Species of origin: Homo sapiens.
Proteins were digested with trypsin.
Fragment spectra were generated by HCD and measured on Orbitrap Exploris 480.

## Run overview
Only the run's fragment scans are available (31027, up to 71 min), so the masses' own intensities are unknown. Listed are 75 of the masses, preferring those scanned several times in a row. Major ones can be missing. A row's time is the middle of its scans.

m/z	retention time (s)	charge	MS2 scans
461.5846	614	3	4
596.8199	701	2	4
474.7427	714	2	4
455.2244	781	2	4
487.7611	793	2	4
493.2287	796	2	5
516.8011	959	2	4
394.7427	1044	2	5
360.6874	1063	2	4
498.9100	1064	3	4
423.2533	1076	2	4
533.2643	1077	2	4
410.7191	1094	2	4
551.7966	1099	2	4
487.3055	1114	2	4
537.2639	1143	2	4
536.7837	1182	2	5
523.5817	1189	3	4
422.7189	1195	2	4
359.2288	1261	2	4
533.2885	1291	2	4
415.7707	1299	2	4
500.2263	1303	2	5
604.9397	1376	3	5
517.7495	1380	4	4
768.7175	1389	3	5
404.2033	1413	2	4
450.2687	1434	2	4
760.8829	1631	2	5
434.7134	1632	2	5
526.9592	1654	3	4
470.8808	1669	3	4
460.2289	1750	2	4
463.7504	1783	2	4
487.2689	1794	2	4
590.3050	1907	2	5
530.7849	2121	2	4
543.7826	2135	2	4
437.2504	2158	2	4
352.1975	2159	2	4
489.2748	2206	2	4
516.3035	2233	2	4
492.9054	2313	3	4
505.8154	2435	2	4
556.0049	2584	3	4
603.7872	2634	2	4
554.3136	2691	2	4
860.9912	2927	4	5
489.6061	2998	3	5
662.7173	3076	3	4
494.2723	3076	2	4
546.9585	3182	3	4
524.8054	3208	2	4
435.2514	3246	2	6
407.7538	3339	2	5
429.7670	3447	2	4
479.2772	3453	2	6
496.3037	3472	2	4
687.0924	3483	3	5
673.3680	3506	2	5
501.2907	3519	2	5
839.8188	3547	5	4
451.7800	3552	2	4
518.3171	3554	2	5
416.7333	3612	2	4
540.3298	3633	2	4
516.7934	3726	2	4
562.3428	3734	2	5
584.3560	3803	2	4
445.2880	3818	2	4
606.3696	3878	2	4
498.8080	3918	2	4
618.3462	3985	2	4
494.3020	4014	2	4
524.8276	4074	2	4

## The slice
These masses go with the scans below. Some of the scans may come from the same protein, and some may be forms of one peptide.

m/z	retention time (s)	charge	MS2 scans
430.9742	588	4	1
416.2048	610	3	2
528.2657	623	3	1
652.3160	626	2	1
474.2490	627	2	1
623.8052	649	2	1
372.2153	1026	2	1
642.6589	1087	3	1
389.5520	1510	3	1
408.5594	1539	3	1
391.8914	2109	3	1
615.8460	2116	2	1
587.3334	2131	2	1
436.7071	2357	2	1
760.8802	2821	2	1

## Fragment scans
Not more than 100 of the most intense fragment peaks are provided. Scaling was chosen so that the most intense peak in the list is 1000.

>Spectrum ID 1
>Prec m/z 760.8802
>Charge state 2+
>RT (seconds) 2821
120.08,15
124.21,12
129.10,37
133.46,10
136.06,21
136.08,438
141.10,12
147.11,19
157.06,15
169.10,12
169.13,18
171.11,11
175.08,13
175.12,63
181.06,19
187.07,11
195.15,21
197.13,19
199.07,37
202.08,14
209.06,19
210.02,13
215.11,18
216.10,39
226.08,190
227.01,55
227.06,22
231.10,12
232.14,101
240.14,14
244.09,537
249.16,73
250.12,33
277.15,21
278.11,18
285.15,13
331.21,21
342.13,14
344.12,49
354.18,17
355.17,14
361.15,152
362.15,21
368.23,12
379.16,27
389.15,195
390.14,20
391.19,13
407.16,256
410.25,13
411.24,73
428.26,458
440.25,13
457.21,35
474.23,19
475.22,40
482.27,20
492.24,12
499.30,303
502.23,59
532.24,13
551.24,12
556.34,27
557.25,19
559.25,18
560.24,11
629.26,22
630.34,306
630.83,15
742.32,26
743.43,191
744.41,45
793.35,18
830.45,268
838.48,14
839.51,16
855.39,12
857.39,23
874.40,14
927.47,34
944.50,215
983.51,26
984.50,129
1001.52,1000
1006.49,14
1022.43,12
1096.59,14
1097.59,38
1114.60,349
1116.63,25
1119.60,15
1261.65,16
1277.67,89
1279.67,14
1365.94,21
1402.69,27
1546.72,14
Peak annotations: y1+ +R = 175.12 | y2+ +G = 232.14 | y3+ +V = 331.21 | y4+ +P = 428.26 | y5+ +A = 499.30 | y6+ +M = 630.34 | y7+ +L = 743.43 | y8+ +S = 830.45 | y9+ +N = 944.50 | y10+ +G = 1001.52 | y11+ +L = 1114.60 | y12+ +Y = 1277.67 | b2+ +EN = 244.09 | b3+ +Y = 407.16 | y2-NH3+ = 215.11 | y4-H2O+ = 410.25 | y4-NH3+ = 411.24 | y5-NH3+ = 482.27 | y9-NH3+ = 927.47 | y10-H2O+ = 983.51 | y10-NH3+ = 984.50 | y11-H2O+ = 1096.59 | y11-NH3+ = 1097.59 | y12-NH3++ = 630.83 | b2-H2O+ = 226.08 | b2-NH3+ = 227.06 | b3-H2O+ = 389.15 | b4-H2O+ = 502.23 | b5-H2O+ = 559.25 | b5-NH3+ = 560.24 | b8-NH3+ = 874.40 | a2+ = 216.10 | a3+ = 379.16 | internal AP-CO = 141.10 | internal AP = 169.10 | internal PV-CO = 169.13 | internal LG = 171.11 | internal PV = 197.13 | internal NS = 202.08 | internal YL-CO = 249.16 | internal NY-CO = 250.12 | internal YL = 277.15 | internal NY = 278.11 | internal LGN = 285.15 | internal NYL = 391.19 | immonium Y = 136.08
Peptide: ENYLGNSLMAPVGR
P(correct): 0.99
From: Multiple myeloma tumor-associated protein 2 (MMTAG2, Q9BU76)

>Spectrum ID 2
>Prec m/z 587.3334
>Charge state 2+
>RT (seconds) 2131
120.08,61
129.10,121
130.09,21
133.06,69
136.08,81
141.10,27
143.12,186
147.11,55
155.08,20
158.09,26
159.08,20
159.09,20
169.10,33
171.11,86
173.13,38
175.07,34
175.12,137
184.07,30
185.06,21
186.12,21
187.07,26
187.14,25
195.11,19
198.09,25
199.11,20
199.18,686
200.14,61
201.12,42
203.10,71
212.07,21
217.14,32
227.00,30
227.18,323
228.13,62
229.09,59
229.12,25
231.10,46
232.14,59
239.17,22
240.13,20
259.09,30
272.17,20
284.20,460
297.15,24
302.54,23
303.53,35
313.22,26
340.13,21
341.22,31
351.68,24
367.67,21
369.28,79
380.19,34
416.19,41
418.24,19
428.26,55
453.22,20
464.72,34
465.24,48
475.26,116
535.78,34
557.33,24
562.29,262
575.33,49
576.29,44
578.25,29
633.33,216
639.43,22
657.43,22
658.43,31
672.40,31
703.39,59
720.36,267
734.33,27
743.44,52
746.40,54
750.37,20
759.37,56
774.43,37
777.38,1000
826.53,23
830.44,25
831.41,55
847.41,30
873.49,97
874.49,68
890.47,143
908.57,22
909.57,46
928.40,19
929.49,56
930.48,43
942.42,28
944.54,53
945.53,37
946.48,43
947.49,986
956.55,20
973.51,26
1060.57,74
Peak annotations: y1+ +R = 175.12 | y2+ +G = 232.14 | y4+ +SV = 418.24 | y5+ +G = 475.26 | y6+ +S = 562.29 | y7+ +A = 633.33 | y8+ +S = 720.36 | y9+ +G = 777.38 | y10+ +L = 890.47 | y11+ +G = 947.49 | y12+ +L = 1060.57 | b2+ +LL = 227.18 | b3+ +G = 284.20 | y1-NH3+ = 158.09 | y8-H2O++ = 351.68 | y9-H2O+ = 759.37 | y9-H2O++ = 380.19 | y11-H2O++ = 465.24 | a2+ = 199.18 | internal LG-CO = 143.12 | internal SA = 159.08 | internal LG = 171.11 | internal GLG = 228.13 | internal LGLG = 341.22
Peptide: LLGLGSASGSVGR
P(correct): 0.99
From: Multiple myeloma tumor-associated protein 2 (MMTAG2, Q9BU76)

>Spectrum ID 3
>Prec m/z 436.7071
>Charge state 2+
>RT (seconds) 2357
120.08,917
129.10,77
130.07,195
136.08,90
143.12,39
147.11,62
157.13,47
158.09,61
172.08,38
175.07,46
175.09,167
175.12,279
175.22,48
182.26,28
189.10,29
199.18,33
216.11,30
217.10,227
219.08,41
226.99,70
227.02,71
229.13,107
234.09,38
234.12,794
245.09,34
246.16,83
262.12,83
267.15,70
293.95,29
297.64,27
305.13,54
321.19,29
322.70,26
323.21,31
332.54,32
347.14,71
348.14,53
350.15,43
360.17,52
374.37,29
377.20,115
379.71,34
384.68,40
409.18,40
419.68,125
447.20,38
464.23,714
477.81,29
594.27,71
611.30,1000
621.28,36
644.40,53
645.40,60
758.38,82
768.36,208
Peak annotations: y1+ +R = 175.12 | y2+ +A = 246.16 | y3+ +M = 377.20 | y4+ +S = 464.23 | y5+ +F = 611.30 | b2+ +NF = 262.12 | b3+ +F = 409.18 | y1-NH3+ = 158.09 | y2-NH3+ = 229.13 | y3-NH3+ = 360.17 | y4-NH3+ = 447.20 | y5-NH3+ = 594.27 | y5-NH3++ = 297.64 | b2-NH3+ = 245.09 | a2+ = 234.12 | internal SM = 219.08 | immonium F = 120.08
Peptide: NFFSMAR
P(correct): 0.99
From: AT-rich interactive domain-containing protein 3B (ARID3B, Q8IVW6)

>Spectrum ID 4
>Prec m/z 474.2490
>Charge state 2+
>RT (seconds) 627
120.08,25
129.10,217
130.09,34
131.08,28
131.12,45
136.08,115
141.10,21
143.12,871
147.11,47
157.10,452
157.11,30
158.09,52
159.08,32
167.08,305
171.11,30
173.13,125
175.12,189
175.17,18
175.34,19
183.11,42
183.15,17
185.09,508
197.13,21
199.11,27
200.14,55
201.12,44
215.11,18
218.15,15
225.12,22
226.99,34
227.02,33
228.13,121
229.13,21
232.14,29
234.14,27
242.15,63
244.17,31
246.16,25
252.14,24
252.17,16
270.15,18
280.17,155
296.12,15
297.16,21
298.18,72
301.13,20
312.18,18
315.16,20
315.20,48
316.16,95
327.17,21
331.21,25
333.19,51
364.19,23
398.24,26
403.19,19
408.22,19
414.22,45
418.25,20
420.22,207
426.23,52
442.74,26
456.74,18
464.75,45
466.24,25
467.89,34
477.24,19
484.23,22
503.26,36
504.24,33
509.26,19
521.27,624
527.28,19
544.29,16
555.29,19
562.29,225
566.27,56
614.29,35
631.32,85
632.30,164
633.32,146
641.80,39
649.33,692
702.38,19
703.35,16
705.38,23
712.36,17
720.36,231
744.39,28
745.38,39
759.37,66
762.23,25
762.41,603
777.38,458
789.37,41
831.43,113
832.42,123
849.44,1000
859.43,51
Against scan 2, this peptide measures about 226.17 Da lighter. Shared peaks include that scan's y1+, y2+, y4+, y6+, y7+, y8+ and y9+.
Peak annotations: y1+ +R = 175.12 | y2+ +G = 232.14 | y3+ +V = 331.21 | y4+ +S = 418.25 | y6+ +SG = 562.29 | y7+ +A = 633.32 | y8+ +S = 720.36 | y9+ +G = 777.38 | b2+ +GL = 171.11 | b3+ +G = 228.13 | b4+ +S = 315.16 | y1-NH3+ = 158.09 | y2-NH3+ = 215.11 | y5-H2O++ = 229.13 | y6-H2O+ = 544.29 | y8-NH3+ = 703.35 | y9-H2O+ = 759.37 | b4-H2O+ = 297.16 | a2+ = 143.12 | a3+ = 200.14
Peptide: GLGSASGSVGR
P(correct): 0.98
From: Multiple myeloma tumor-associated protein 2 (MMTAG2, Q9BU76)
Probable co-eluting peptide: PSLQTSSAR, charge 2, m/z 473.75; its peaks: b2+ = 185.09 | y2+ = 246.16 | b3+ = 298.18 | y3+ = 333.19 | y4+ = 420.22 | b4+ = 426.23 | y5+ = 521.27 | b5+ = 527.28 | y6+ = 649.33 | y7+ = 762.41 | y8+ = 849.44

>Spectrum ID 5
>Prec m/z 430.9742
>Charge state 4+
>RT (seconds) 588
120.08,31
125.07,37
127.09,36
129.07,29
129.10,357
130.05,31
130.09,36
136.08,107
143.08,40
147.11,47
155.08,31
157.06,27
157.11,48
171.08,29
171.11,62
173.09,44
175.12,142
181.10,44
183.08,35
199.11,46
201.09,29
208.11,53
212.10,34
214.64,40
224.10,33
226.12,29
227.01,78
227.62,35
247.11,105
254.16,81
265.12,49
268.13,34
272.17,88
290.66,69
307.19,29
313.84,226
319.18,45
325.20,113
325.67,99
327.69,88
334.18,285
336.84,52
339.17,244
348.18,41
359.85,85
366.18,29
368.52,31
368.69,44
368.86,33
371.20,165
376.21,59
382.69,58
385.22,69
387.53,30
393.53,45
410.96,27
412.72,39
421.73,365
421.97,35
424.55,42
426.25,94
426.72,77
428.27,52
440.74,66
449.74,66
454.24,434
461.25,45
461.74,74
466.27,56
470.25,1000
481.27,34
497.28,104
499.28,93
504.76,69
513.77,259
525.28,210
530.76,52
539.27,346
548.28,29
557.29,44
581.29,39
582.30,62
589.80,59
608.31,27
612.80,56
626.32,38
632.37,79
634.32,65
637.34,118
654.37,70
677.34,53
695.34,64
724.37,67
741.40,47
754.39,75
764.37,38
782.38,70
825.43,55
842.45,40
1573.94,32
Peak annotations: y1+ +R = 175.12 | y2+ +P = 272.17 | y3+ +R = 428.27 | y3++ = 214.64 | y5+ +PE = 654.37 | y5++ = 327.69 | y6+ +S = 741.40 | y6++ = 371.20 | y7+ +T = 842.45 | y7++ = 421.73 | y8++ +P = 470.25 | y8+++ = 313.84 | y9++ +S = 513.77 | y10++ +S(-18.01) = 548.28 | y12++ +AT = 634.32 | b2+ +RP = 254.16 | b3+ +A = 325.20 | b4+ +E = 454.24 | b4++ = 227.62 | b5+ +A = 525.28 | b6+ +T = 626.32 | b7+ +S(-18.01) = 695.34 | b7++ = 348.18 | b8+ +S = 782.38 | y1-H2O+ = 157.11 | y5-NH3+ = 637.34 | y5-NH3++ = 319.18 | y6-NH3+ = 724.37 | y7-NH3+ = 825.43 | y7-H2O++ = 412.72 | y8-H2O++ = 461.25 | y8-NH3++ = 461.74 | y9-H2O++ = 504.76 | y10-H2O++ = 539.27 | y11-H2O++ = 589.80 | b3-H2O+ = 307.19 | b6-H2O+ = 608.31 | b7-H2O+ = 677.34 | b7-H2O++ = 339.17 | b8-H2O+ = 764.37 | b8-H2O++ = 382.69 | a4+ = 426.25 | a5+ = 497.28 | a8+ = 754.39 | precursor-NH3++++ = 426.72 | internal S(-18.01)S-CO = 129.07 | internal TS(-18.01)-CO = 143.08 | internal AT-H2O = 155.08 | internal S(-18.01)S = 157.06 | internal TS(-18.01) = 171.08 | internal PT-CO = 171.11 | internal AT = 173.09 | internal PT-H2O = 181.10 | internal AE-H2O = 183.08 | internal PT = 199.11 | internal AE = 201.09
Peptide: RPAEATS(-18.01)SPTSPERPR
P(correct): 0.65
Alternative assignments: RPAEAT(-18.01)SSPTSPERPR (0.25)
From: Multiple myeloma tumor-associated protein 2 (MMTAG2, Q9BU76)

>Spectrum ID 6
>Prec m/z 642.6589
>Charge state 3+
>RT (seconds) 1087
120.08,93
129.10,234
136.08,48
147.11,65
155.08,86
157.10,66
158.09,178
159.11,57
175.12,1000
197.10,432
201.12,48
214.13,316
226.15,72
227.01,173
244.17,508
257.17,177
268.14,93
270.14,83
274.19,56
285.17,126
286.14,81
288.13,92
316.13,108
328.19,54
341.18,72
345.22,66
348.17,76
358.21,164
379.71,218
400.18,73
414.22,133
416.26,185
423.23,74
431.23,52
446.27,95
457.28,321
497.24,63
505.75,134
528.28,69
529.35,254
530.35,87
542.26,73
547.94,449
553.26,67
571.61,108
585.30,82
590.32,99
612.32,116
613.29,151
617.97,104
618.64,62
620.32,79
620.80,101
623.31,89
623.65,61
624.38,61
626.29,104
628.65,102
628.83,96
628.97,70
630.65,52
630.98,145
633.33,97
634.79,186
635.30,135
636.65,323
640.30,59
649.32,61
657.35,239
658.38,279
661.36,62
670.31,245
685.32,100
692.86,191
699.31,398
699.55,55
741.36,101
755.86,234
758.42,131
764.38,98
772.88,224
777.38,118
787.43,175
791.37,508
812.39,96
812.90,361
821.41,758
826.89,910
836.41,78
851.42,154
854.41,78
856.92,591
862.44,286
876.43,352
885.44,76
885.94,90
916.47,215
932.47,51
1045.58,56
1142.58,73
Peak annotations: y1+ +R = 175.12 | y2+ +V = 274.19 | y3+ +A = 345.22 | y4+ +A = 416.26 | y5+ +L = 529.35 | y6+ +E = 658.38 | y7+ +E = 787.43 | y8+ +E = 916.47 | y11++ +PSR = 628.83 | y12++ +G = 657.35 | y13++ +A = 692.86 | y14++ +C(+57.02) = 772.88 | y15++ +P = 821.41 | y15+++ = 547.94 | y16++ +A = 856.92 | y16+++ = 571.61 | y17+++ +R = 623.65 | b2+ +GR = 214.13 | b3+ +A = 285.17 | b5+ +PC(+57.02) = 542.26 | b6+ +A = 613.29 | b7+ +G = 670.31 | b10++ +PSR = 505.75 | b12++ +EE = 634.79 | b13++ +E = 699.31 | b14++ +L = 755.86 | b15++ +A = 791.37 | b16++ +A = 826.89 | b17++ +V = 876.43 | y1-NH3+ = 158.09 | y2-NH3+ = 257.17 | y3-NH3+ = 328.19 | y9-NH3++ = 528.28 | y10-NH3+ = 1142.58 | y11-NH3++ = 620.32 | y15-H2O++ = 812.39 | y15-NH3++ = 812.90 | b2-NH3+ = 197.10 | b3-NH3+ = 268.14 | b10-NH3++ = 497.24 | a6+ = 585.30 | precursor-H2O+++ = 636.65 | internal GP = 155.08
Peptide: GRAPC(+57.02)AGPSREEELAAVR
P(correct): 0.99
From: Multiple myeloma tumor-associated protein 2 (MMTAG2, Q9BU76)

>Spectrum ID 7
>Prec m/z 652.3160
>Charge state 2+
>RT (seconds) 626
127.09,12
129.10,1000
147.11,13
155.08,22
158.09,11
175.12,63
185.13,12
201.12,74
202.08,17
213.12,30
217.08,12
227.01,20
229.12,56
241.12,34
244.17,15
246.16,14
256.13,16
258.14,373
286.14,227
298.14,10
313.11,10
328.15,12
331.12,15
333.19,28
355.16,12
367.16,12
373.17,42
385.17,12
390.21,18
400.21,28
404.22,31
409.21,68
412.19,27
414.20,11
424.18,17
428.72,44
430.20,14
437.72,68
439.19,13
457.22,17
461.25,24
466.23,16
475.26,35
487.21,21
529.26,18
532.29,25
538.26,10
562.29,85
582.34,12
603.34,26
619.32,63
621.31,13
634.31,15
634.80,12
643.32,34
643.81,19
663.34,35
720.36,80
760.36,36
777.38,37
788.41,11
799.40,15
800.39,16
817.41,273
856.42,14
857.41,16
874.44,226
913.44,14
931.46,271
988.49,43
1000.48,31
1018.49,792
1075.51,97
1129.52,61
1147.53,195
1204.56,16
Peak annotations: y1+ +R = 175.12 | y2+ +A = 246.16 | y3+ +S = 333.19 | y4+ +A = 404.22 | y5+ +A = 475.26 | y6+ +S = 562.29 | y7+ +T = 663.34 | y8+ +G = 720.36 | y9+ +P = 817.41 | y9++ = 409.21 | y10+ +G = 874.44 | y10++ = 437.72 | y11+ +G = 931.46 | y11++ = 466.23 | y12+ +S = 1018.49 | y13+ +E = 1147.53 | b2+ +(+57.02)-VE = 286.14 | b3+ +S = 373.17 | b4+ +G = 430.20 | b5+ +G = 487.21 | b13+ = 1129.52 | y1-NH3+ = 158.09 | y9-H2O+ = 799.40 | y9-NH3+ = 800.39 | y9-H2O++ = 400.21 | y10-NH3+ = 857.41 | y10-H2O++ = 428.72 | y11-H2O+ = 913.44 | y12-H2O+ = 1000.48 | b3-H2O+ = 355.16 | b4-H2O+ = 412.19 | a1+ = 129.10 | a2+ = 258.14 | precursor-NH3++ = 643.81 | internal GP-CO = 127.09 | internal GP = 155.08 | internal SGG = 202.08 | internal ES = 217.08 | internal PGT = 256.13 | internal ESGG = 331.12 | internal PGTSA = 414.20
Peptide: (+57.02)-VESGGPGTSAASAR
P(correct): 0.60
Alternative assignments: VE(+57.02)SGGPGTSAASAR (0.05); something else (0.35)
From: Multiple myeloma tumor-associated protein 2 (MMTAG2, Q9BU76), if the peptide is right

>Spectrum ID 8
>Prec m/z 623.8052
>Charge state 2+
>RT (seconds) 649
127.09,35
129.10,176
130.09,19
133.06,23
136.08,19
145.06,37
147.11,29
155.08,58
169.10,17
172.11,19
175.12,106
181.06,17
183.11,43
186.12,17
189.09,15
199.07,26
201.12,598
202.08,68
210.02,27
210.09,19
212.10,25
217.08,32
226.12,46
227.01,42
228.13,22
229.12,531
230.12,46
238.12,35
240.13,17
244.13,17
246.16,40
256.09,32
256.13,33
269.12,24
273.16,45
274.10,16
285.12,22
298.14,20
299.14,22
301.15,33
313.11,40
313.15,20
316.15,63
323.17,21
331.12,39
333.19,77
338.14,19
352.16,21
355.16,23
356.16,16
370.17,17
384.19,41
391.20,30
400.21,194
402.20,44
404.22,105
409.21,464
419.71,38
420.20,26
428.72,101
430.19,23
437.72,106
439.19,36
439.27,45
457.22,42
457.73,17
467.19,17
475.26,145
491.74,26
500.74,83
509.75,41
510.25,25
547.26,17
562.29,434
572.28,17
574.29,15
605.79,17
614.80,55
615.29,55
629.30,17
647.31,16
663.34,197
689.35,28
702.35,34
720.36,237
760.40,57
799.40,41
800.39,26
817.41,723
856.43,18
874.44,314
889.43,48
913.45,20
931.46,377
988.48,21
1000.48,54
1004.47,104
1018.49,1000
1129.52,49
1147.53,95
Peak annotations: y1+ +R = 175.12 | y2+ +A = 246.16 | y3+ +S = 333.19 | y4+ +A = 404.22 | y5+ +A = 475.26 | y6+ +S = 562.29 | y7+ +T = 663.34 | y8+ +G = 720.36 | y9+ +P = 817.41 | y9++ = 409.21 | y10+ +G = 874.44 | y10++ = 437.72 | y11+ +G = 931.46 | y12+ +S = 1018.49 | y12++ = 509.75 | y13+ +E = 1147.53 | b2+ +VE = 229.12 | b3+ +S = 316.15 | b5+ +GG = 430.19 | y7-H2O++ = 323.17 | y8-H2O+ = 702.35 | y9-H2O+ = 799.40 | y9-NH3+ = 800.39 | y9-H2O++ = 400.21 | y10-H2O++ = 428.72 | y11-H2O+ = 913.45 | y12-H2O+ = 1000.48 | y12-H2O++ = 500.74 | y13-H2O+ = 1129.52 | b3-H2O+ = 298.14 | b4-H2O+ = 355.16 | a2+ = 201.12 | a5+ = 402.20 | precursor-H2O++ = 614.80 | precursor-NH3++ = 615.29 | internal GP-CO = 127.09 | internal SG = 145.06 | internal GP = 155.08 | internal TS = 189.09 | internal ES-H2O = 199.07 | internal SGG = 202.08 | internal GGP = 212.10 | internal ES = 217.08 | internal PGT-H2O = 238.12 | internal ESG-H2O = 256.09 | internal PGT = 256.13 | internal GGPG = 269.12 | internal ESG = 274.10 | internal SGGP = 299.14 | internal AASA = 301.15 | internal ESGG = 331.12
Peptide: VESGGPGTSAASAR
P(correct): 0.99
From: Multiple myeloma tumor-associated protein 2 (MMTAG2, Q9BU76)

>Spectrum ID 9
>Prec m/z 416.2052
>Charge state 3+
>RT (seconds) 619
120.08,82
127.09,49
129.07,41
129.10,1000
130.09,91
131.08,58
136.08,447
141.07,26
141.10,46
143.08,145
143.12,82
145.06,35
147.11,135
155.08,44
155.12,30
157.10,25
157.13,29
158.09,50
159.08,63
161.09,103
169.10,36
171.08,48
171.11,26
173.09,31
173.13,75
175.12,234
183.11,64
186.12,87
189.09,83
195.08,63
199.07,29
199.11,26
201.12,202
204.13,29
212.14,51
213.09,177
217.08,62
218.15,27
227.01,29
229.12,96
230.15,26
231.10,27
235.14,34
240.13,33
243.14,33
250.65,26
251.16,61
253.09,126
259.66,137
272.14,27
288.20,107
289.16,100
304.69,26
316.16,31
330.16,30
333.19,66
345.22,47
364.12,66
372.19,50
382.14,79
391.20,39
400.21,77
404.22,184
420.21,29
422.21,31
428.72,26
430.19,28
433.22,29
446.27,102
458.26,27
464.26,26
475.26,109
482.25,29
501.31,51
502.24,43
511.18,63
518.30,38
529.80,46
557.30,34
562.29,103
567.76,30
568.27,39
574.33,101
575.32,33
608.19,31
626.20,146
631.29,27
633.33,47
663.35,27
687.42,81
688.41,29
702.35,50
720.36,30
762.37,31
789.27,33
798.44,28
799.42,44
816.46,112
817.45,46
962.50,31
Same neutral mass as scan 8, at another charge. Recurring here: scan 8's b5+, y1+, y3+, y4+, y5+, y6+, y7+ and y8+.
Peak annotations: y1+ +R = 175.12 | y3+ +SA = 333.19 | y4+ +A = 404.22 | y5+ +A = 475.26 | y6+ +S = 562.29 | y7+ +T = 663.35 | y8+ +G = 720.36 | b2+ +VE = 229.12 | b5+ +SGG = 430.19 | y1-NH3+ = 158.09 | y3-NH3+ = 316.16 | y8-H2O+ = 702.35 | y9-H2O+ = 799.42 | y9-H2O++ = 400.21 | y10-H2O++ = 428.72 | a2+ = 201.12
Peptide: VESGGPGTSAASAR
P(correct): 0.99
From: Multiple myeloma tumor-associated protein 2 (MMTAG2, Q9BU76)

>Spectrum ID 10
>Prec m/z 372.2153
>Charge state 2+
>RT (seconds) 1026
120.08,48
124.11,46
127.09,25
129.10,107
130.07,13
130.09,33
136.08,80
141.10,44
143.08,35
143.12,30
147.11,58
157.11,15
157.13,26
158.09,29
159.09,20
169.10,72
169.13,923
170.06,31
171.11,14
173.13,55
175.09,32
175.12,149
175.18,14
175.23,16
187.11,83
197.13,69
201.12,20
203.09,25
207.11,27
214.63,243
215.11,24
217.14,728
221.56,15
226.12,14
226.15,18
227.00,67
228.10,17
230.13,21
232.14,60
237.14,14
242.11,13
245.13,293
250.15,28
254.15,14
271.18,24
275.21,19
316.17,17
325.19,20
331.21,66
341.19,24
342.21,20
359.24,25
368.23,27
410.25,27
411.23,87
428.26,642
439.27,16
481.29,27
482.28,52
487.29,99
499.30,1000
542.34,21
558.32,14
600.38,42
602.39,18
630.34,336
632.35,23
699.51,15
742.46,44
Compared with scan 1, this peptide measures about 777.33 Da lighter. The peaks in common include that scan's y1+, y2+, y3+, y4+, y5+ and y6+.
Peak annotations: y1+ +R = 175.12 | y2+ +G = 232.14 | y3+ +V = 331.21 | y4+ +P = 428.26 | y4++ = 214.63 | y5+ +A = 499.30 | y5++ = 250.15 | y6+ +M = 630.34 | b2+ +LM = 245.13 | b3+ +A = 316.17 | y1-H2O+ = 157.11 | y1-NH3+ = 158.09 | y2-NH3+ = 215.11 | y4-H2O+ = 410.25 | y4-NH3+ = 411.23 | y5-NH3+ = 482.28 | a2+ = 217.14 | internal AP-CO = 141.10 | internal AP = 169.10 | internal PV-CO = 169.13 | internal MA-CO = 175.09 | internal PV = 197.13 | internal MA = 203.09 | internal PVG = 254.15 | internal APVG = 325.19
Peptide: LMAPVGR
P(correct): 0.99
From: Multiple myeloma tumor-associated protein 2 (MMTAG2, Q9BU76)

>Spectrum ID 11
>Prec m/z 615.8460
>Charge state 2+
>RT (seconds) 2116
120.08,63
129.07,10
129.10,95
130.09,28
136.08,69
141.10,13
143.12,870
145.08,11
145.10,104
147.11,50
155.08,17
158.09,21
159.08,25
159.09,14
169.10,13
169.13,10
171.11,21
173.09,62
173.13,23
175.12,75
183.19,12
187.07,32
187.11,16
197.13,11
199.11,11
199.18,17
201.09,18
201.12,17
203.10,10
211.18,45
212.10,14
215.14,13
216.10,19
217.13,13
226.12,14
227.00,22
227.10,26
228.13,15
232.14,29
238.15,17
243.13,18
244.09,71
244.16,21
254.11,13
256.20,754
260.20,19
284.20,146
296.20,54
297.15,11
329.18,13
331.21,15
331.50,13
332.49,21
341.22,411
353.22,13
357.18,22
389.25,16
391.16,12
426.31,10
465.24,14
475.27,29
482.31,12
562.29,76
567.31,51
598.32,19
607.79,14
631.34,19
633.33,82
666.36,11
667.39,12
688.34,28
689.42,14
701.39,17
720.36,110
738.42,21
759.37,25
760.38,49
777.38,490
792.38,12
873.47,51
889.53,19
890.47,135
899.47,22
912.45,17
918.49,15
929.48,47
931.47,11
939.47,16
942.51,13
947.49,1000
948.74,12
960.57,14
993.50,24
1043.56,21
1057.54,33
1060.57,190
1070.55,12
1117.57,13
Relative to scan 2, the neutral mass is about 57.03 Da heavier. Recurring here: scan 2's y2+, y6+, y7+, y8+, y9+, y10+, y11+ and y12+. Moved by the same mass: that scan's b2+ to 284.20, b3+ to 341.22.
Peak annotations: y1+ +R = 175.12 | y2+ +G = 232.14 | y3+ +V = 331.21 | y6+ +SGS = 562.29 | y7+ +A = 633.33 | y8+ +S = 720.36 | y9+ +G = 777.38 | y10+ +L = 890.47 | y11+ +G = 947.49 | y12+ +L = 1060.57 | b1+ +(+57.02)-L = 171.11 | b2+ +L = 284.20 | b3+ +G = 341.22 | y1-NH3+ = 158.09 | y9-H2O+ = 759.37 | y11-H2O+ = 929.48 | y11-H2O++ = 465.24 | b8-H2O+ = 738.42 | a1+ = 143.12 | a2+ = 256.20 | internal SA = 159.08 | internal SV-H2O = 169.10 | internal SV = 187.11 | internal GSA = 216.10 | internal GLG = 228.13 | internal LGSA = 329.18
Peptide: (+57.02)-LLGLGSASGSVGR
P(correct): 0.85
Alternative assignments: something else (0.15)
From: Multiple myeloma tumor-associated protein 2 (MMTAG2, Q9BU76)

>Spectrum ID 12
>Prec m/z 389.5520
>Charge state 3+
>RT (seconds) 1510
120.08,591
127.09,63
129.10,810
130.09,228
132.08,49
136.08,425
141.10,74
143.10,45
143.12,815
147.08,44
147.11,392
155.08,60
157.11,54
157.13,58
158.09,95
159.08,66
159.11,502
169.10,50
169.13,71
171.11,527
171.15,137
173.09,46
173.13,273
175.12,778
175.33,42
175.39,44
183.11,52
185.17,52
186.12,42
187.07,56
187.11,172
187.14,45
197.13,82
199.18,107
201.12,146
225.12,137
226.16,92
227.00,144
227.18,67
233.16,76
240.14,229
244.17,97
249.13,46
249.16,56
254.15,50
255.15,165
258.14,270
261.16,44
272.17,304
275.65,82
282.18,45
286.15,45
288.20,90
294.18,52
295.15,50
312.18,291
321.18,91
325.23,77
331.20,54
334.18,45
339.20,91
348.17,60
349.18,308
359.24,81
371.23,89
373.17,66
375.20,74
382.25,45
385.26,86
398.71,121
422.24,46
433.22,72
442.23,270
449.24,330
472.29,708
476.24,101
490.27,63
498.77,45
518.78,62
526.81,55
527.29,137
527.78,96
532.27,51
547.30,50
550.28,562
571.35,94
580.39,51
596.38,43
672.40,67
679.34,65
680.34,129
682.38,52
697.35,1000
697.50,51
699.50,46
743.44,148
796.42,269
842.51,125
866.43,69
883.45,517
Peak annotations: y1+ +R = 175.12 | y2+ +H = 312.18 | y3+ +H = 449.24 | y3++ = 225.12 | y4+ +T = 550.28 | y4++ = 275.65 | y5+ +F = 697.35 | y5++ = 349.18 | y6+ +V = 796.42 | y6++ = 398.71 | y7+ +S = 883.45 | y7++ = 442.23 | y8++ +L = 498.77 | y9++ +G = 527.29 | b2+ +LG = 171.11 | b4+ +LS = 371.23 | y1-H2O+ = 157.11 | y1-NH3+ = 158.09 | y2-NH3+ = 295.15 | y4-H2O+ = 532.27 | y5-H2O+ = 679.34 | y7-H2O++ = 433.22 | a2+ = 143.12 | internal SV-CO = 159.11 | internal SV-H2O = 169.10 | internal LS-CO = 173.13 | internal LS-H2O = 183.11 | internal SV = 187.11 | internal LS = 201.12 | internal GLS-H2O = 240.14 | internal GLS = 258.14 | immonium F = 120.08
Peptide: LGLSVFTHHR
P(correct): 0.99
From: Multiple myeloma tumor-associated protein 2 (MMTAG2, Q9BU76)

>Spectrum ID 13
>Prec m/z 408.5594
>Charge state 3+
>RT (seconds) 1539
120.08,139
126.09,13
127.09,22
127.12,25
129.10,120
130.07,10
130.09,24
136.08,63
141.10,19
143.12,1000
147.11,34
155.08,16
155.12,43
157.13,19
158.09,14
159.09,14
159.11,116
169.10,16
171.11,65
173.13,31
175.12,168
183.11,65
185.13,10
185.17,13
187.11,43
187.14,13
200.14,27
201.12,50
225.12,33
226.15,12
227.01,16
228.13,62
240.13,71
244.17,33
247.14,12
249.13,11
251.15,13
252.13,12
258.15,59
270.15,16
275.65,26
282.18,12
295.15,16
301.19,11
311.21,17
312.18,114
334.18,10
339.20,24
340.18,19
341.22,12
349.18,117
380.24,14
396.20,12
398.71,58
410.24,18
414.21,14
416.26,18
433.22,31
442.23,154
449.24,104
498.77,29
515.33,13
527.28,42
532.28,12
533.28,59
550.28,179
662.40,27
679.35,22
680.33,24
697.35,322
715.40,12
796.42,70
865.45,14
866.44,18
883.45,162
Against scan 12, this peptide measures about 57.02 Da heavier. Recurring here: that scan's y5+, y5++, y6+, y6++, y7+, y7++, y8++ and y9++. Shifted by that mass: that scan's b2+ to 228.13.
Peak annotations: y1+ +R = 175.12 | y2+ +H = 312.18 | y3+ +H = 449.24 | y3++ = 225.12 | y4+ +T = 550.28 | y4++ = 275.65 | y5+ +F = 697.35 | y5++ = 349.18 | y6+ +V = 796.42 | y6++ = 398.71 | y7+ +S = 883.45 | y7++ = 442.23 | y8++ +L = 498.77 | y9++ +G = 527.28 | b1+ +(+57.02)-L = 171.11 | b2+ +G = 228.13 | b3+ +L = 341.22 | y1-NH3+ = 158.09 | y2-NH3+ = 295.15 | y4-H2O+ = 532.28 | y5-H2O+ = 679.35 | y5-NH3+ = 680.33 | y5-H2O++ = 340.18 | y7-H2O+ = 865.45 | y7-H2O++ = 433.22 | b4-H2O+ = 410.24 | a1+ = 143.12 | a2+ = 200.14 | internal SV-CO = 159.11 | internal SV-H2O = 169.10 | internal LS-CO = 173.13 | internal LS-H2O = 183.11 | internal SV = 187.11 | internal LS = 201.12 | internal GLS-H2O = 240.13 | internal VF = 247.14 | internal GLS = 258.15 | internal SVF = 334.18 | immonium F = 120.08
Peptide: (+57.02)-LGLSVFTHHR
P(correct): 0.90
From: Multiple myeloma tumor-associated protein 2 (MMTAG2, Q9BU76)

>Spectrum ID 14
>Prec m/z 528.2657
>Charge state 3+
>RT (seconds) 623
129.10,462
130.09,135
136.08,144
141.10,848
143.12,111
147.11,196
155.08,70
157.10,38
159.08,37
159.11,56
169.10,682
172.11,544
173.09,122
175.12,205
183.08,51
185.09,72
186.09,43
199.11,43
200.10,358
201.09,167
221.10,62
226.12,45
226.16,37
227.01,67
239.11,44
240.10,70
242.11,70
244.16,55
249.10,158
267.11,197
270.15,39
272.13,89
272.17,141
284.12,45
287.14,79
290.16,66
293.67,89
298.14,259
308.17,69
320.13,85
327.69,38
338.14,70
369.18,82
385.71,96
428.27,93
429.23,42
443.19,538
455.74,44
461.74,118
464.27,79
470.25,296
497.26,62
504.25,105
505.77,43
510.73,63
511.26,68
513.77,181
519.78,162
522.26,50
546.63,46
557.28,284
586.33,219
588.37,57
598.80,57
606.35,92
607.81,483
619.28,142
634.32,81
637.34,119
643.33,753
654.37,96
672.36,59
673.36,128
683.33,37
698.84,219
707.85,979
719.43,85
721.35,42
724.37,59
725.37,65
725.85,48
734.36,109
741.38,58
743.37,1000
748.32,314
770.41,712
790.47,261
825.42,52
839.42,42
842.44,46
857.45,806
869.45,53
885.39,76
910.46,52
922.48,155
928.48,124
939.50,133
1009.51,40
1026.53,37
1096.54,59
Peak annotations: y1+ +R = 175.12 | y2+ +P = 272.17 | y3+ +R = 428.27 | y5+ +PE = 654.37 | y5++ = 327.69 | y7+ +TS = 842.44 | y8+ +P = 939.50 | y8++ = 470.25 | y9+ +S = 1026.53 | y9++ = 513.77 | y10++ +S = 557.28 | y11++ +T = 607.81 | y12++ +A = 643.33 | y13++ +E = 707.85 | y14++ +A = 743.37 | b2+ +PA = 169.10 | b3+ +E = 298.14 | y5-NH3+ = 637.34 | y6-NH3+ = 724.37 | y7-NH3+ = 825.42 | y8-NH3+ = 922.48 | y8-NH3++ = 461.74 | y9-NH3+ = 1009.51 | y10-NH3+ = 1096.54 | y11-H2O++ = 598.80 | y12-H2O++ = 634.32 | y13-H2O++ = 698.84 | y14-H2O++ = 734.36 | a2+ = 141.10 | a3+ = 270.15 | precursor-H2O+++ = 522.26 | internal AT-H2O = 155.08 | internal SP-CO = 157.10 | internal AT = 173.09 | internal AE-H2O = 183.08 | internal SP = 185.09 | internal PT = 199.11 | internal AE = 201.09
Peptide: PAEATSSPTSPERPR
P(correct): 0.99
From: Multiple myeloma tumor-associated protein 2 (MMTAG2, Q9BU76)

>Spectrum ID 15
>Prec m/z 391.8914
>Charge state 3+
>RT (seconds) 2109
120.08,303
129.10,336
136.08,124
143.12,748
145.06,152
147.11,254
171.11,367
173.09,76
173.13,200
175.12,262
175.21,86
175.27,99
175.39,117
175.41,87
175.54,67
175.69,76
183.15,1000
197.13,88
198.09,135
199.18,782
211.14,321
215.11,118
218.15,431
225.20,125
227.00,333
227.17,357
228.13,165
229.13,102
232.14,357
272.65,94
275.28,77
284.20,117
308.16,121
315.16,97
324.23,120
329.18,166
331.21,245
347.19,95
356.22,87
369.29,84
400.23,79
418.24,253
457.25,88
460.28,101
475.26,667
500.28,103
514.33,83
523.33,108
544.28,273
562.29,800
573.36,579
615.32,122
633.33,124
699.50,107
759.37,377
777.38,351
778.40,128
The same neutral mass as scan 2, at another charge and at about the same time. The peaks in common include that scan's b3+, y1+, y2+, y4+, y5+, y6+, y7+ and y9+.
Peak annotations: y1+ +R = 175.12 | y2+ +G = 232.14 | y3+ +V = 331.21 | y4+ +S = 418.24 | y5+ +G = 475.26 | y6+ +S = 562.29 | y7+ +A = 633.33 | y9+ +GS = 777.38 | b2+ +LL = 227.17 | b3+ +G = 284.20 | y2-NH3+ = 215.11 | y4-H2O+ = 400.23 | y5-H2O+ = 457.25 | y5-H2O++ = 229.13 | y6-H2O+ = 544.28 | y6-H2O++ = 272.65 | y7-H2O+ = 615.32 | y7-H2O++ = 308.16 | y9-H2O+ = 759.37 | b6-H2O+ = 523.33 | a2+ = 199.18 | internal LG-CO = 143.12 | internal GS = 145.06 | internal LG = 171.11 | internal GLG = 228.13 | internal GLGS = 315.16 | internal LGSA = 329.18
Peptide: LLGLGSASGSVGR
P(correct): 0.99
From: Multiple myeloma tumor-associated protein 2 (MMTAG2, Q9BU76)

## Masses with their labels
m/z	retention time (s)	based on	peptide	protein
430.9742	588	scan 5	RPAEATS(-18.01)SPTSPERPR (site uncertain)	MMTAG2
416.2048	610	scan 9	VESGGPGTSAASAR	MMTAG2
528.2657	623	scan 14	PAEATSSPTSPERPR	MMTAG2
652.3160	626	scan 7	(+57.02)-VESGGPGTSAASAR (uncertain)	MMTAG2, if the peptide is right
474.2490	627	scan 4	GLGSASGSVGR	MMTAG2
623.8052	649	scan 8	VESGGPGTSAASAR	MMTAG2
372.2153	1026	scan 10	LMAPVGR	MMTAG2
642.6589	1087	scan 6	GRAPC(+57.02)AGPSREEELAAVR	MMTAG2
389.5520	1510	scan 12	LGLSVFTHHR	MMTAG2
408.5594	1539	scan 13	(+57.02)-LGLSVFTHHR	MMTAG2
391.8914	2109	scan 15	LLGLGSASGSVGR	MMTAG2
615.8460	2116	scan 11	(+57.02)-LLGLGSASGSVGR	MMTAG2
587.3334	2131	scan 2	LLGLGSASGSVGR	MMTAG2
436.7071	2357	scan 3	NFFSMAR	ARID3B
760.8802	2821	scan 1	ENYLGNSLMAPVGR	MMTAG2

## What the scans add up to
- Scans 1, 2, 4, 5, 6, 8, 9, 10, 11, 12, 13, 14 and 15: 9 peptides of Multiple myeloma tumor-associated protein 2 (MMTAG2, Q9BU76). These scans cover residues 28-41, 54-71, 118-130, 143-166 and 210-225 of its 263 residues. Scan 7 may belong here too.